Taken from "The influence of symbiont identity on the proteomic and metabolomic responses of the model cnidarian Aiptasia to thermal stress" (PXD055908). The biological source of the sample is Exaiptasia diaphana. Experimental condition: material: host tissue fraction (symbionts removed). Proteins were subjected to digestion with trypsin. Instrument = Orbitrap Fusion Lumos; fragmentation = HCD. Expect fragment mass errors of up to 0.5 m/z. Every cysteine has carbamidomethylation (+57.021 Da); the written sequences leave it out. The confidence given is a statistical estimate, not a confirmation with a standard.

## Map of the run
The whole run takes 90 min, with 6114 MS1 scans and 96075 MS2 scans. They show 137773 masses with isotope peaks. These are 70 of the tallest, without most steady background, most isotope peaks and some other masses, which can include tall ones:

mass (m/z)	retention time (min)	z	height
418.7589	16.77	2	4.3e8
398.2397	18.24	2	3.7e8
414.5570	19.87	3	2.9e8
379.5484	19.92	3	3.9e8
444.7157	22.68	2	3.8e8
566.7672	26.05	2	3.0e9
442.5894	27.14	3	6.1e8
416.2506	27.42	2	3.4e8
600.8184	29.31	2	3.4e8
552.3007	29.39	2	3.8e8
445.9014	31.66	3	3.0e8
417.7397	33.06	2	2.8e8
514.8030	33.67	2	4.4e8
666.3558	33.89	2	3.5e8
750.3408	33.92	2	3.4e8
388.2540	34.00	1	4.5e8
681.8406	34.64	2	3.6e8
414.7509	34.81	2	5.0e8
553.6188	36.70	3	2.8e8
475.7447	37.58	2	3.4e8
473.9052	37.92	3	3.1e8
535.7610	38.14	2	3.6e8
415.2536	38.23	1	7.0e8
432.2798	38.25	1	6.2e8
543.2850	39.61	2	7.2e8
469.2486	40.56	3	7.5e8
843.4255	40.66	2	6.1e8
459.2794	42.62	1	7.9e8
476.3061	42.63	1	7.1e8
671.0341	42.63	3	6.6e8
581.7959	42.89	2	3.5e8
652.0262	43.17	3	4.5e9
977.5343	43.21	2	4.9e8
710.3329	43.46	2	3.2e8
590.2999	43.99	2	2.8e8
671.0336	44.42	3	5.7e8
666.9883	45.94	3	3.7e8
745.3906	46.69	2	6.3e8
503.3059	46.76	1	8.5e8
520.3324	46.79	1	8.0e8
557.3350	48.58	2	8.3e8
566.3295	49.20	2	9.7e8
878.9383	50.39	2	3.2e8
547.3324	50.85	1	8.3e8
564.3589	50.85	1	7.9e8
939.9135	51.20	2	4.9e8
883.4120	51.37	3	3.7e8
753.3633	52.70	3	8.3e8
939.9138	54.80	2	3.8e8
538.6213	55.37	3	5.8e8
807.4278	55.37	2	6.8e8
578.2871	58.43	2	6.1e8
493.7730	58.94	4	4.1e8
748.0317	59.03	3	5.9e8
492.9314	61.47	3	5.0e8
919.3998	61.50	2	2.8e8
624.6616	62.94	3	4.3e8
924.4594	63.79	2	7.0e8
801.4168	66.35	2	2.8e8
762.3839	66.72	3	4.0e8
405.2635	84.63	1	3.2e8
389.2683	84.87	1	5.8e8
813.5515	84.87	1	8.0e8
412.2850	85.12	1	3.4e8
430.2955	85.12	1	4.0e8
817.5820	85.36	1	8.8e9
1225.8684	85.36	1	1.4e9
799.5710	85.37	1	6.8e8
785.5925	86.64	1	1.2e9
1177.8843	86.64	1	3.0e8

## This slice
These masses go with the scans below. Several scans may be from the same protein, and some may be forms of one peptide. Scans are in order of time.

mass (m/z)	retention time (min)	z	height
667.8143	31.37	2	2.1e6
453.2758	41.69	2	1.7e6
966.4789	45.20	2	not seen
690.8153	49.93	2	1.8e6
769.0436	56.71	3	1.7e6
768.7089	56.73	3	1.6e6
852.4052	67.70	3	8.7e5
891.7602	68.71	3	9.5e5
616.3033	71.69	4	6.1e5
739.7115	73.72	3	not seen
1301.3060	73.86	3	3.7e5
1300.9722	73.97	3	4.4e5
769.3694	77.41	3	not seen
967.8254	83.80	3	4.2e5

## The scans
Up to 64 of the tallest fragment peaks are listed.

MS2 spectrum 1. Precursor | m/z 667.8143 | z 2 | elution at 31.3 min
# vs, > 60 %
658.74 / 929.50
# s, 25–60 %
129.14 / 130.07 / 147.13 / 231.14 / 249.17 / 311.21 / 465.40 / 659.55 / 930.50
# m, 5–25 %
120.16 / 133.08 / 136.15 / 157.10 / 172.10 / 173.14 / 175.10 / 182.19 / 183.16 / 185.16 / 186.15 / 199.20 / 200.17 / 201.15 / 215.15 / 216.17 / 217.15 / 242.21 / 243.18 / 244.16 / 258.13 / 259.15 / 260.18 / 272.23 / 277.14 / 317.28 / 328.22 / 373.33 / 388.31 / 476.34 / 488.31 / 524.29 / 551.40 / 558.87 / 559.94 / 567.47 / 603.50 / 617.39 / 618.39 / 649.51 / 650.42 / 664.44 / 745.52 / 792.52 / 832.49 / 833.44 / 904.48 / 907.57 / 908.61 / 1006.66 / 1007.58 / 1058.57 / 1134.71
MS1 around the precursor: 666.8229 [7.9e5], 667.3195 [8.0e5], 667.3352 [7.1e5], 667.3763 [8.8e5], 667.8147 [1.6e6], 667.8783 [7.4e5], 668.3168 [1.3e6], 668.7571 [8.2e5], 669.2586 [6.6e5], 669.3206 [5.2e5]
What each peak is: imm F = 120.16, y1-H2O+ = 157.10, y1+ = 175.10, a2+ = 249.17, b2-H2O+ = 259.15, b2+ = 277.14, y3+ = 373.33, y8++ = 465.40, y4+ = 488.31, y10++ = 603.50, y5+ = 617.39, parent-H2O++ = 658.74, y6+ = 745.52, y7+ = 832.49, y7+ isotope = 833.44, y8+ = 929.50, y8+ isotope = 930.50, y9+ = 1058.57
Proposed sequence: EFEPSQEDVVR
Est. probability: 99%
Lower-ranked matches: -
Source protein: Arf-GAP domain-containing protein (A0A913WTF6)

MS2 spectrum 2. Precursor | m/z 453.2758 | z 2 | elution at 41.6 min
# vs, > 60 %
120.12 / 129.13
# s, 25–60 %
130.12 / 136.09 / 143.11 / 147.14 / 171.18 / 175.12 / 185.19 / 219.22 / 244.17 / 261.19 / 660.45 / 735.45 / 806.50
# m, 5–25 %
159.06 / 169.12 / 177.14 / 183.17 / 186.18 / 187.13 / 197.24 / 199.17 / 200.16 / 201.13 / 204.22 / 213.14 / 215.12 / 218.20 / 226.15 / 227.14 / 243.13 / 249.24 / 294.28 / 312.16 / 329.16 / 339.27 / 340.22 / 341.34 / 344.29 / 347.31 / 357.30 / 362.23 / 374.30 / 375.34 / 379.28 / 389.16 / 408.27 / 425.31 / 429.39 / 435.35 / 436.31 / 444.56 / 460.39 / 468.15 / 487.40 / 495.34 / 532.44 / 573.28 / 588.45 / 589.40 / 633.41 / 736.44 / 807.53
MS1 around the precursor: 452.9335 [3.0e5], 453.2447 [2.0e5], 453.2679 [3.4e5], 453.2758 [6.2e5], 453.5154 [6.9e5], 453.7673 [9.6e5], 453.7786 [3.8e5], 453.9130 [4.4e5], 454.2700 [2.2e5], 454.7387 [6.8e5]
What each peak is: imm F = 120.12, y1-H2O+ = 129.13, a2+ = 143.11, y1+ = 147.14, b2+ = 171.18, y2-H2O+ = 243.13, y4++ or y2-NH3+ = 244.17, y2+ = 261.19, y3+ = 374.30, parent-H2O++ = 444.56, y4+ = 487.40, y5+ = 588.45, y6+ = 735.45, y7+ = 806.50
Proposed sequence: VAFTLLNK
Est. probability: 98%
Lower-ranked matches: -
Source protein: Synaptobrevin homolog YKT6 (A0A913Y2Z0)

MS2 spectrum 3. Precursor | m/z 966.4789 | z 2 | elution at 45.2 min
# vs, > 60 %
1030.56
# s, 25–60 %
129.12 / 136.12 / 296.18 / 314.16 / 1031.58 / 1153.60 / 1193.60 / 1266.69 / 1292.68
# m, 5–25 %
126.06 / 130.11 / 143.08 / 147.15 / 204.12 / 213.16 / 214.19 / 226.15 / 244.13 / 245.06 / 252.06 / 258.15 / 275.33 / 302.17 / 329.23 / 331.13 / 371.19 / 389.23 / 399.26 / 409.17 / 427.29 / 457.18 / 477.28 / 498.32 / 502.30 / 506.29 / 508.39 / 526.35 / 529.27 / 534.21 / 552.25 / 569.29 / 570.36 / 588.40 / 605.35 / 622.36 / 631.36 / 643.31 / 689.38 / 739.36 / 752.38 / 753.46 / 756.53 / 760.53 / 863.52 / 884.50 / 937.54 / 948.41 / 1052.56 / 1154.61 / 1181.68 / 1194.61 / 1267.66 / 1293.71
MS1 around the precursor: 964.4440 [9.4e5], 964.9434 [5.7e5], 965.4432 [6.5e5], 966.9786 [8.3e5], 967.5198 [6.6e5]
What each peak is: y1-H2O+ = 129.12, imm Y = 136.12, b2+ = 143.08, y1+ = 147.15, y2-NH3+ = 258.15, y2+ = 275.33, y3-NH3+ = 371.19, y4+ = 502.30, b7-H2O+ = 622.36, y5+ = 631.36, b8+ = 739.36, b9-H2O+ = 884.50, y9+ = 1030.56, y9+ isotope = 1031.58, b11-H2O+ = 1052.56, y10+ = 1193.60, y10+ isotope = 1194.61, y11+ = 1292.68, y11+ isotope = 1293.71
Proposed sequence: AAAPDTIVYPACAENLQK
Est. probability: 98%
Lower-ranked matches: -
Source protein: Synaptobrevin homolog YKT6 (A0A913Y2Z0)

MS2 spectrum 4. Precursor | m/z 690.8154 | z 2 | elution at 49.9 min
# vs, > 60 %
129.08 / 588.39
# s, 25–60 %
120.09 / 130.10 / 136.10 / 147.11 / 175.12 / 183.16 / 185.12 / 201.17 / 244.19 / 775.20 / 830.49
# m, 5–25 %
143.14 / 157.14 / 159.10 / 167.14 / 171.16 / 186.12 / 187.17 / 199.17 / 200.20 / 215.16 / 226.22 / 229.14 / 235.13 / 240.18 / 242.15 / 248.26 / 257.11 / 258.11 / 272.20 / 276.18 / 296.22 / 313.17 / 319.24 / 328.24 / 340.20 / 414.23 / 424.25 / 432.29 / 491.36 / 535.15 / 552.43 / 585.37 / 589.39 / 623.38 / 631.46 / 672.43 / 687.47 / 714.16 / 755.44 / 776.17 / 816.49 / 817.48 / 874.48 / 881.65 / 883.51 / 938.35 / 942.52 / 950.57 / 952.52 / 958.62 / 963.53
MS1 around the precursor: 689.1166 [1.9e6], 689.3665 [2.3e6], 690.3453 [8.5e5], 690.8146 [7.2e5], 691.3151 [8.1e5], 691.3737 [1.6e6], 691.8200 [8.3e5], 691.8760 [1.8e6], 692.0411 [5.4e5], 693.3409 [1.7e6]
What each peak is: imm F = 120.09, b2+ = 129.08, y1+ = 147.11, imm W = 159.10, b3-H2O+ = 240.18, b3+ = 258.11, y4+ = 491.36, y5+ = 588.39, y5+ isotope = 589.39, y6+ = 687.47, y7+ = 816.49, y8+ = 963.53
Proposed sequence: GAECFEVPTGWK
Est. probability: 99%
Lower-ranked matches: -
Source protein: phosphoglucomutase (alpha-D-glucose-1,6-bisphosphate-dependent) (A0A913X435)

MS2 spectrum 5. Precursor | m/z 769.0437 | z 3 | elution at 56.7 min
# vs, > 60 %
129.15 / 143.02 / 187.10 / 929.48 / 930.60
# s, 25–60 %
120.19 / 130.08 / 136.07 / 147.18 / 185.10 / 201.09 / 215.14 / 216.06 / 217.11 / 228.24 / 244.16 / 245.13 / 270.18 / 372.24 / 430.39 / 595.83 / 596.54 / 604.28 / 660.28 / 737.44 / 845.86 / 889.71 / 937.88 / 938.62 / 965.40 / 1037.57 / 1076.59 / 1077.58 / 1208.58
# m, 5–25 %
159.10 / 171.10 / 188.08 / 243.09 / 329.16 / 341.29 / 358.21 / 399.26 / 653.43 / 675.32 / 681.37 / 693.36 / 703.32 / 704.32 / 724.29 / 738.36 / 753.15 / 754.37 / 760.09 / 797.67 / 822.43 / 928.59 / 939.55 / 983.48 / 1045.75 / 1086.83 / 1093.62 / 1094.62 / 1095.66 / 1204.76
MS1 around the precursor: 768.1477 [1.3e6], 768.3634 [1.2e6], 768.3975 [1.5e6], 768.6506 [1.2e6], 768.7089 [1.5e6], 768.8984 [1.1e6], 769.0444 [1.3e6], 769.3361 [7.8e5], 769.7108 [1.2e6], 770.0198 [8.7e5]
What each peak is: imm F = 120.19, a2+ = 187.10, b2+ = 215.14, b3+ = 329.16, b4+ = 430.39, y6+ = 604.28, b7-H2O+ = 693.36, y7+ = 703.32, y13++ = 724.29, y14++ = 797.67, y15++ = 845.86, y16++ = 889.71, y9+ = 929.48, y9+ isotope = 930.60, y17++ = 937.88, y19++ = 1045.75, y10+ = 1076.59, y10+ isotope = 1077.58, y11+ = 1204.76
Proposed sequence: DVNTPSPFIEKFPEVEGEGGR via the M+1 peak
Est. probability: 99%
Lower-ranked matches: -
Source protein: Glutamate--cysteine ligase (A0A913YLX5)

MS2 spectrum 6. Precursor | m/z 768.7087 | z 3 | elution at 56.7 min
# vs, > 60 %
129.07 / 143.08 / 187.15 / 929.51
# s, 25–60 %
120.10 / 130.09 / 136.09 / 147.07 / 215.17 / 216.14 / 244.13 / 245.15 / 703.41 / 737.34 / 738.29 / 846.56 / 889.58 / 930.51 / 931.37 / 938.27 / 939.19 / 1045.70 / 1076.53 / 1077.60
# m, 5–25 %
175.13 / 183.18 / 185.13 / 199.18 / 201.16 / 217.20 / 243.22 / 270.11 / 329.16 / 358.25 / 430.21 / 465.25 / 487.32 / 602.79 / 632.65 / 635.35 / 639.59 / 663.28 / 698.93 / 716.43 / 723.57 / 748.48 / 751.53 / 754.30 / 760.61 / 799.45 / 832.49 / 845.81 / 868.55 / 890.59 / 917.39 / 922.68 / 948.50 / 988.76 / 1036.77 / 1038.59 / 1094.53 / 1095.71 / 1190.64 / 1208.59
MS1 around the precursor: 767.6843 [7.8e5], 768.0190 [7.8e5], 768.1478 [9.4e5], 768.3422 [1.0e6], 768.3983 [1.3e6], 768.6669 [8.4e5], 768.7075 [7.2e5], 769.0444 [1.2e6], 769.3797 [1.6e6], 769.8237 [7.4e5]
What each peak is: imm F = 120.10, y1+ = 175.13, a2+ = 187.15, b2+ = 215.17, b3+ = 329.16, b4+ = 430.21, y9++ = 465.25, y11++ = 602.79, y7+ = 703.41, b13++ = 737.34, y8+ = 832.49, y16++ = 889.58, y9+ = 929.51, y9+ isotope = 930.51, y17++ = 938.27, y18++ = 988.76, y19++ = 1045.70, y10+ = 1076.53, y10+ isotope = 1077.60
Proposed sequence: DVNTPSPFIEKFPEVEGEGGR
Est. probability: 99%
Lower-ranked matches: -
Source protein: Glutamate--cysteine ligase (A0A913YLX5)

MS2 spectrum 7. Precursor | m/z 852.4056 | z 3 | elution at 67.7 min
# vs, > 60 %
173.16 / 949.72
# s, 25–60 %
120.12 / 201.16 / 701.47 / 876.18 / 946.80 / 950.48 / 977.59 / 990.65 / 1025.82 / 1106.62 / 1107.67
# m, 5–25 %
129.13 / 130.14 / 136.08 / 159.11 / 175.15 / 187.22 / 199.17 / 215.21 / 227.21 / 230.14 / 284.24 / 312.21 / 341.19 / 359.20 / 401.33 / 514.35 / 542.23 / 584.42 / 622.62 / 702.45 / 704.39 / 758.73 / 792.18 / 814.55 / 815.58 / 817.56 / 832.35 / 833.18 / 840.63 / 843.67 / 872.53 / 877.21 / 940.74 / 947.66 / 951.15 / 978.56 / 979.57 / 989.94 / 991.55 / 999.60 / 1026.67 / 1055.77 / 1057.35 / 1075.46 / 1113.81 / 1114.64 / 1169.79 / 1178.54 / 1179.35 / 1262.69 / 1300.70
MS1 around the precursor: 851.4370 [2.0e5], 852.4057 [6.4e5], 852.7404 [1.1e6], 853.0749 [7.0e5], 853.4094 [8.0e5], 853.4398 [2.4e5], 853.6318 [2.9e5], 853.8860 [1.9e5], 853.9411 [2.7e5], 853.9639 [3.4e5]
What each peak is: imm F = 120.12, imm Y = 136.08, a2+ = 173.16, y1+ = 175.15, b2+ = 201.16, b3-H2O+ = 312.21, y3+ = 401.33, b5-NH3+ = 542.23, y6+ = 701.47, y6+ isotope = 702.45, y18+++ = 704.39, y7+ = 814.55, y14++ = 832.35, y15++ = 876.18, y16++ = 949.72, y8+ = 977.59, y8+ isotope = 978.56, y9+ = 1106.62, y9+ isotope = 1107.67, y19++ = 1113.81, y20++ = 1178.54, y11+ = 1300.70
Proposed sequence: SLEDNVFSFDTGHEYINADILR
Est. probability: 99%
Lower-ranked matches: -
Source protein: Arf-GAP domain-containing protein (A0A913WTF6)

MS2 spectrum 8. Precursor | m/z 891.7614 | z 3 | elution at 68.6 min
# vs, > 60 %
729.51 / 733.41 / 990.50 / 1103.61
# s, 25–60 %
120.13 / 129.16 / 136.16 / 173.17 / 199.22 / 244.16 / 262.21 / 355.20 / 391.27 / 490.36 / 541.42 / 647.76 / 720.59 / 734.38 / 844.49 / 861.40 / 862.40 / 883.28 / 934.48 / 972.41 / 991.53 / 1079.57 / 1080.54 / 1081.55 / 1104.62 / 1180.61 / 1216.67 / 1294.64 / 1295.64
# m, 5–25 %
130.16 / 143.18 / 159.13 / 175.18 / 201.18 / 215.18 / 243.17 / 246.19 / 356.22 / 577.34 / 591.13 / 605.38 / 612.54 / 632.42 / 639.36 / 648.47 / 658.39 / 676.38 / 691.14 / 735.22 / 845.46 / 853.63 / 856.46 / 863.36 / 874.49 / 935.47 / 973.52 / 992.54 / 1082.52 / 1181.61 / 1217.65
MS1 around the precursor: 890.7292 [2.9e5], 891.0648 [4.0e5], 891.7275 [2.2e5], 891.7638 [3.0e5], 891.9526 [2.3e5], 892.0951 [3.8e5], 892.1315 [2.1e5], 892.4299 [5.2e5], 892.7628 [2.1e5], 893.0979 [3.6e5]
What each peak is: imm F = 120.13, imm Y = 136.16, b2+ = 143.18, y1+ = 175.18, y2-H2O+ = 244.16, y2+ = 262.21, y3+ = 391.27, y4+ = 490.36, b9++ = 541.42, b10++ = 591.13, y5+ = 605.38, b11++ = 647.76, y6-H2O+ = 658.39, y6+ = 676.38, b12-H2O++ = 720.59, b12++ = 729.51, y7+ = 733.41, y7+ isotope = 734.38, y8+ = 861.40, y8+ isotope = 862.40, b8+ = 934.48, b8+ isotope = 935.47, y9+ = 990.50, y9+ isotope = 991.53, b9+ = 1081.55, b9+ isotope = 1082.52, y10+ = 1103.61, y10+ isotope = 1104.62, b10+ = 1180.61, b10+ isotope = 1181.61, y11+ = 1216.67, y11+ isotope = 1217.65, b11+ = 1294.64, b11+ isotope = 1295.64
Proposed sequence: AACFNRVDFVNYLIEQGADVESR
Est. probability: 99%
Lower-ranked matches: -
Source protein: Ion transport domain-containing protein (A0A913XFR6)

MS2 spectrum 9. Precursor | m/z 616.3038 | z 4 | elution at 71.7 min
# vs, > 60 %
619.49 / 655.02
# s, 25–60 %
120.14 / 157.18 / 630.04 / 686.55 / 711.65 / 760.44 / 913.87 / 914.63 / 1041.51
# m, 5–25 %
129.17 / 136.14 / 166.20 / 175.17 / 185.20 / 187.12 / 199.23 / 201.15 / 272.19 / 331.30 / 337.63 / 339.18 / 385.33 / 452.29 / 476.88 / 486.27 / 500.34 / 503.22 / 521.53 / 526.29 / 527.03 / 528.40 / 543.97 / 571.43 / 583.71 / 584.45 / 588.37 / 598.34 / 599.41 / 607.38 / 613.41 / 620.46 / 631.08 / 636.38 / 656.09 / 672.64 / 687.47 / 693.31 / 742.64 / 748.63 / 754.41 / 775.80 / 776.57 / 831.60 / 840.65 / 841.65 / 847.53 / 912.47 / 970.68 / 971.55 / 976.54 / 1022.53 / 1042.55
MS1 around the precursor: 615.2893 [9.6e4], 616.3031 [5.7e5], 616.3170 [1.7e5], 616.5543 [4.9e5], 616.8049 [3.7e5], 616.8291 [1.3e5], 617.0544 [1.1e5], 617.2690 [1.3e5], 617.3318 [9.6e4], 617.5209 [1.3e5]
What each peak is: imm F = 120.14, imm Y = 136.14, a2+ = 157.18, y2++ = 166.20, y1+ = 175.17, b2+ = 185.20, b3+ = 272.19, y2+ = 331.30, y7++ = 476.88, b9++ = 521.53, y8++ = 526.29, b11++ = 613.41, y10++ = 619.49, b6+ = 636.38, y11++ = 655.02, y12++ = 711.65, y19+++ = 760.44, y13++ = 775.80, y14++ = 840.65, b8+ = 912.47, y15++ = 913.87, y16++ = 970.68, b9+ = 1041.51, b9+ isotope = 1042.55
Proposed sequence: ALSNHLFEELAADVYDEVDRR
Est. probability: 99%
Lower-ranked matches: -
Source protein: Arf-GAP domain-containing protein (A0A913WTF6)

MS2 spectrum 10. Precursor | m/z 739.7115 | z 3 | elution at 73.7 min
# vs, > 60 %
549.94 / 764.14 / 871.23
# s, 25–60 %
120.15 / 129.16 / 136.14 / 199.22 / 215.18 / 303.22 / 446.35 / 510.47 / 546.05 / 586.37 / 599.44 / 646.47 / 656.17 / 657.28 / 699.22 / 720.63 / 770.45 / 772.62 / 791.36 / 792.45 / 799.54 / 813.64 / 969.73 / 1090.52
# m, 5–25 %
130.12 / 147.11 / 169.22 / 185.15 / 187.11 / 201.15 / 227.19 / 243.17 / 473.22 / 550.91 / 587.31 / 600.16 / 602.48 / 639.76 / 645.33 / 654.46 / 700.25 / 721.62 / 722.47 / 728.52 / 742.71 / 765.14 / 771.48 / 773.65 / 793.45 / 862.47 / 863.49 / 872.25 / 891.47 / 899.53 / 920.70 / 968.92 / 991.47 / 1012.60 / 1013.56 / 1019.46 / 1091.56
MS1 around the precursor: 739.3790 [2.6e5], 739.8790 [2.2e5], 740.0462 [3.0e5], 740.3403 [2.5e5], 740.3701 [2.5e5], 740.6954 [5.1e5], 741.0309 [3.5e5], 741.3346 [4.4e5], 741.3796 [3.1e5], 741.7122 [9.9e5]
What each peak is: imm F = 120.15, imm Y = 136.14, y2+ = 303.22, b7++ = 446.35, b8++ = 510.47, b9++ = 546.05, y5+ = 586.37, y5+ isotope = 587.31, b10++ = 602.48, b5+ = 645.33, y6+ = 699.22, y6+ isotope = 700.25, y7+ = 770.45, b7+ = 891.47, y8+ = 899.53, a8+ = 991.47, y9+ = 1012.60, b8+ = 1019.46, b9+ = 1090.52, b9+ isotope = 1091.56
Proposed sequence: HYTENFVQAILEAIPADQR via the M+2 peak
Est. probability: 99%
Lower-ranked matches: -
Source protein: phosphoglucomutase (alpha-D-glucose-1,6-bisphosphate-dependent) (A0A913X435)

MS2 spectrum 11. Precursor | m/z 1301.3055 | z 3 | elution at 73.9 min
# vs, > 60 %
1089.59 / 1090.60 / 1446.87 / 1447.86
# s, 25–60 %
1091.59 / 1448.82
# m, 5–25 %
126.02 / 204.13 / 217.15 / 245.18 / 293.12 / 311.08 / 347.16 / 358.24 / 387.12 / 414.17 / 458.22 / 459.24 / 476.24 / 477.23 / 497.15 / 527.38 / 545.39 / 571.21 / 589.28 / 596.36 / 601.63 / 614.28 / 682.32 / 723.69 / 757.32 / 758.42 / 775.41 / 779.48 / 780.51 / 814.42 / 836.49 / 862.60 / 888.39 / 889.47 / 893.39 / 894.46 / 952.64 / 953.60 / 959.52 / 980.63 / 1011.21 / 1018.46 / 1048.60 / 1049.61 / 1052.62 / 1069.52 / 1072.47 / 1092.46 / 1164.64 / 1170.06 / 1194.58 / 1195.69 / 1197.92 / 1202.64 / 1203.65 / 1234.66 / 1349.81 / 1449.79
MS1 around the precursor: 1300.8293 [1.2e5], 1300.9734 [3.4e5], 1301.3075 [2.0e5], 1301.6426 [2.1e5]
What each peak is: b3-H2O+ = 387.12, b4-H2O+ = 458.22, b4+ = 476.24, y9++ = 497.15, y10++ = 545.39, b5-H2O+ = 571.21, b5+ = 589.28, y6+ = 682.32, b6-H2O+ = 757.32, b6+ = 775.41, y7+ = 779.48, y7+ isotope = 780.51, b7+ = 888.39, y8+ = 893.39, b8+ = 959.52, y10+ = 1089.59, y11+ = 1202.64, y11+ isotope = 1203.65, y12+ = 1349.81, y13+ = 1446.87, y13+ isotope = 1447.86
Proposed sequence: ECDAIWLANQNHSALVNDTTTVPFLPVNPAFTSTR via the M+2 peak
Est. probability: 85%
Lower-ranked matches: -
Source protein: Arf-GAP domain-containing protein (A0A913WTF6)

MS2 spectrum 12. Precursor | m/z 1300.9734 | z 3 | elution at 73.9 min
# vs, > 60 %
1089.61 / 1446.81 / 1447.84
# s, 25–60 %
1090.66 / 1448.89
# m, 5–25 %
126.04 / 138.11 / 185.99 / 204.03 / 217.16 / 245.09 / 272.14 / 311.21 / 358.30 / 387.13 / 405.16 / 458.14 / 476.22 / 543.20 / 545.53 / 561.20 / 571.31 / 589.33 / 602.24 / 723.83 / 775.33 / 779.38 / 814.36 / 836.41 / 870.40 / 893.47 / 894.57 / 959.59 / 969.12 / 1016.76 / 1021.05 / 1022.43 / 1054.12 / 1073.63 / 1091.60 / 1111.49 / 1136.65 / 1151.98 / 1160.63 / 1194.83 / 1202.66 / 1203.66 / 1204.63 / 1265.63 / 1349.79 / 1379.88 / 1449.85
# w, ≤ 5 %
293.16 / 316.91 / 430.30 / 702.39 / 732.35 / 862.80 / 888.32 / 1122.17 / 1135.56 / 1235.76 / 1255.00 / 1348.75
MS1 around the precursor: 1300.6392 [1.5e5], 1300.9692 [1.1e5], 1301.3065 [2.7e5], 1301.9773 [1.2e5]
What each peak is: b2-H2O+ = 272.14, b3-H2O+ = 387.13, b3+ = 405.16, b4-H2O+ = 458.14, b4+ = 476.22, b5-H2O+ = 571.31, b5+ = 589.33, b6+ = 775.33, y7+ = 779.38, b7-H2O+ = 870.40, b7+ = 888.32, y8+ = 893.47, y8+ isotope = 894.57, b8+ = 959.59, b17++ = 969.12, b9+ = 1073.63, y10+ = 1089.61, y10+ isotope = 1090.66, y11+ = 1202.66, y11+ isotope = 1203.66, y12+ = 1349.79, y13+ = 1446.81, y13+ isotope = 1447.84
Proposed sequence: ECDAIWLANQNHSALVNDTTTVPFLPVNPAFTSTR via the M+1 peak
Est. probability: 90%
Lower-ranked matches: -
Source protein: Arf-GAP domain-containing protein (A0A913WTF6)

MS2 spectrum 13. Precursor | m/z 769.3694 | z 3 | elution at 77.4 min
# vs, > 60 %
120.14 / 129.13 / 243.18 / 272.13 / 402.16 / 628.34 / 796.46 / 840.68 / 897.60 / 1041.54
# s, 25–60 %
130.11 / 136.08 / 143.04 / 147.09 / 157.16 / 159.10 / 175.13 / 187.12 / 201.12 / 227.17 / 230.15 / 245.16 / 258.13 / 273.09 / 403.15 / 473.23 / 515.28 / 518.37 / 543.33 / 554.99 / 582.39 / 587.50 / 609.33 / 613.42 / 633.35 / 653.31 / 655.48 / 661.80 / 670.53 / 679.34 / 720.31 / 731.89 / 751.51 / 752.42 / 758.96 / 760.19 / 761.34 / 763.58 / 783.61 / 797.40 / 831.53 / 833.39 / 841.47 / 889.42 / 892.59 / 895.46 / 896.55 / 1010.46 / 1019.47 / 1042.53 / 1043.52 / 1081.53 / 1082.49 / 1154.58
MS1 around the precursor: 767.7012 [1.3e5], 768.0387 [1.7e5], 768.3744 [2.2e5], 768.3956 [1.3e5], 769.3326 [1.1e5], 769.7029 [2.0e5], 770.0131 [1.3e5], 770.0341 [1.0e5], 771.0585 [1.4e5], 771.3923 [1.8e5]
Against scan 9, the neutral mass is about 156.10 Da lighter. The peaks in common include that scan's b3+, b9+, b11++ and y1+. Moved by the same mass, divided by the ion's charge: scan 9's y16++ to 892.59 (y15++ here).
What each peak is: imm F = 120.14, imm Y = 136.08, a2+ or y1-H2O+ = 157.16, y1+ = 175.13, b3+ = 272.13, y4+ = 518.37, b11++ = 613.42, y5+ = 633.35, parent-H2O+++ = 763.58, y6+ = 796.46, y6+ isotope = 797.40, y15++ = 892.59, y7+ = 895.46, y7+ isotope = 896.55, y8+ = 1010.46, b9+ = 1041.54, b9+ isotope = 1042.53, y9+ = 1081.53, b10+ = 1154.58
Proposed sequence: ALSNHLFEELAADVYDEVDR
Est. probability: 98%
Lower-ranked matches: -
Source protein: Arf-GAP domain-containing protein (A0A913WTF6)

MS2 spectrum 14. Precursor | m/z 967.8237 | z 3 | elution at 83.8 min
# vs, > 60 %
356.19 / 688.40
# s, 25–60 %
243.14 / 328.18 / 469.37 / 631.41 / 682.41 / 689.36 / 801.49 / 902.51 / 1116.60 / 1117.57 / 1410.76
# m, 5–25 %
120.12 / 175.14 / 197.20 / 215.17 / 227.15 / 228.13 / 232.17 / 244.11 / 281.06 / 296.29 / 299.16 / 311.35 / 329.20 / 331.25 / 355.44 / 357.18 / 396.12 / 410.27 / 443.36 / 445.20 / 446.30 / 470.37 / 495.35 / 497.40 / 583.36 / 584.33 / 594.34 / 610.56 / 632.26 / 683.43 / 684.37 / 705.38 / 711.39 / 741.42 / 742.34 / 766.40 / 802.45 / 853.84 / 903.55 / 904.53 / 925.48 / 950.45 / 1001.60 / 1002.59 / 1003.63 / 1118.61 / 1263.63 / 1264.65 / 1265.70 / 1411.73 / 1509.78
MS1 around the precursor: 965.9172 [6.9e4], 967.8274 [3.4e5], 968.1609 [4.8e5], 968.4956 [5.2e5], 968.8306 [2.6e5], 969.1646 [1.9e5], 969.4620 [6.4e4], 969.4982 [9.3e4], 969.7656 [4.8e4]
What each peak is: imm F = 120.12, y1+ = 175.14, a2+ or y2-NH3+ = 215.17, y2+ = 232.17, b2+ = 243.14, a3+ = 328.18, y3+ = 331.25, b3+ = 356.19, b3+ isotope = 357.18, y4+ = 446.30, b4+ = 469.37, b4+ isotope = 470.37, b5+ = 583.36, y6+ = 631.41, y6+ isotope = 632.26, b6+ = 682.41, b6+ isotope = 683.43, y7+ = 688.40, y7+ isotope = 689.36, b7-NH3+ = 766.40, y8+ = 801.49, y8+ isotope = 802.45, y16++ = 853.84, y9+ = 902.51, y9+ isotope = 903.55, y10+ = 1001.60, y11+ = 1116.60, y11+ isotope = 1117.57, y12+ = 1263.63, y12+ isotope = 1264.65, y13+ = 1410.76, y13+ isotope = 1411.73, y14+ = 1509.78
Proposed sequence: (ac)-AEILNVTDPSNPVVFFDVTIGGQDVGR
Est. probability: 99%
Lower-ranked matches: -
Source protein: Peptidyl-prolyl cis-trans isomerase (A0A913X884)

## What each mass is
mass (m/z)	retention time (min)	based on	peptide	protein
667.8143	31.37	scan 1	EFEPSQEDVVR	Arf-GAP domain-containing protein (A0A913WTF6)
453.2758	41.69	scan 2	VAFTLLNK	Synaptobrevin homolog YKT6 (A0A913Y2Z0)
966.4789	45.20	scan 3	AAAPDTIVYPACAENLQK	Synaptobrevin homolog YKT6 (A0A913Y2Z0)
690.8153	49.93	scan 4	GAECFEVPTGWK	phosphoglucomutase (alpha-D-glucose-1,6-bisphosphate-dependent) (A0A913X435)
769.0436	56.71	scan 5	DVNTPSPFIEKFPEVEGEGGR via the M+1 peak	Glutamate--cysteine ligase (A0A913YLX5)
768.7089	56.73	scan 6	DVNTPSPFIEKFPEVEGEGGR	Glutamate--cysteine ligase (A0A913YLX5)
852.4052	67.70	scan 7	SLEDNVFSFDTGHEYINADILR	Arf-GAP domain-containing protein (A0A913WTF6)
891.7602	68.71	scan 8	AACFNRVDFVNYLIEQGADVESR	Ion transport domain-containing protein (A0A913XFR6)
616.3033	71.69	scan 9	ALSNHLFEELAADVYDEVDRR	Arf-GAP domain-containing protein (A0A913WTF6)
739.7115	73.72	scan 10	HYTENFVQAILEAIPADQR via the M+2 peak	phosphoglucomutase (alpha-D-glucose-1,6-bisphosphate-dependent) (A0A913X435)
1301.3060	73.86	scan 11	ECDAIWLANQNHSALVNDTTTVPFLPVNPAFTSTR via the M+2 peak	Arf-GAP domain-containing protein (A0A913WTF6)
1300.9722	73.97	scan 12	ECDAIWLANQNHSALVNDTTTVPFLPVNPAFTSTR via the M+1 peak	Arf-GAP domain-containing protein (A0A913WTF6)
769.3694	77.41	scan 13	ALSNHLFEELAADVYDEVDR	Arf-GAP domain-containing protein (A0A913WTF6)
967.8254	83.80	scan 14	(ac)-AEILNVTDPSNPVVFFDVTIGGQDVGR	Peptidyl-prolyl cis-trans isomerase (A0A913X884)

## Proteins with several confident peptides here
- Scans 1, 7, 9, 11, 12 and 13: 5 peptides of Arf-GAP domain-containing protein (A0A913WTF6). These scans cover residues 278-333, 491-512 and 623-633 of its 742 residues.
- Scans 2 and 3: 2 peptides of Synaptobrevin homolog YKT6 (A0A913Y2Z0). These scans cover residues 88-95 and 111-128 of its 197 residues.
- Scans 4 and 10: 2 peptides of phosphoglucomutase (alpha-D-glucose-1,6-bisphosphate-dependent) (A0A913X435). These scans cover residues 104-122 and 416-427 of its 633 residues.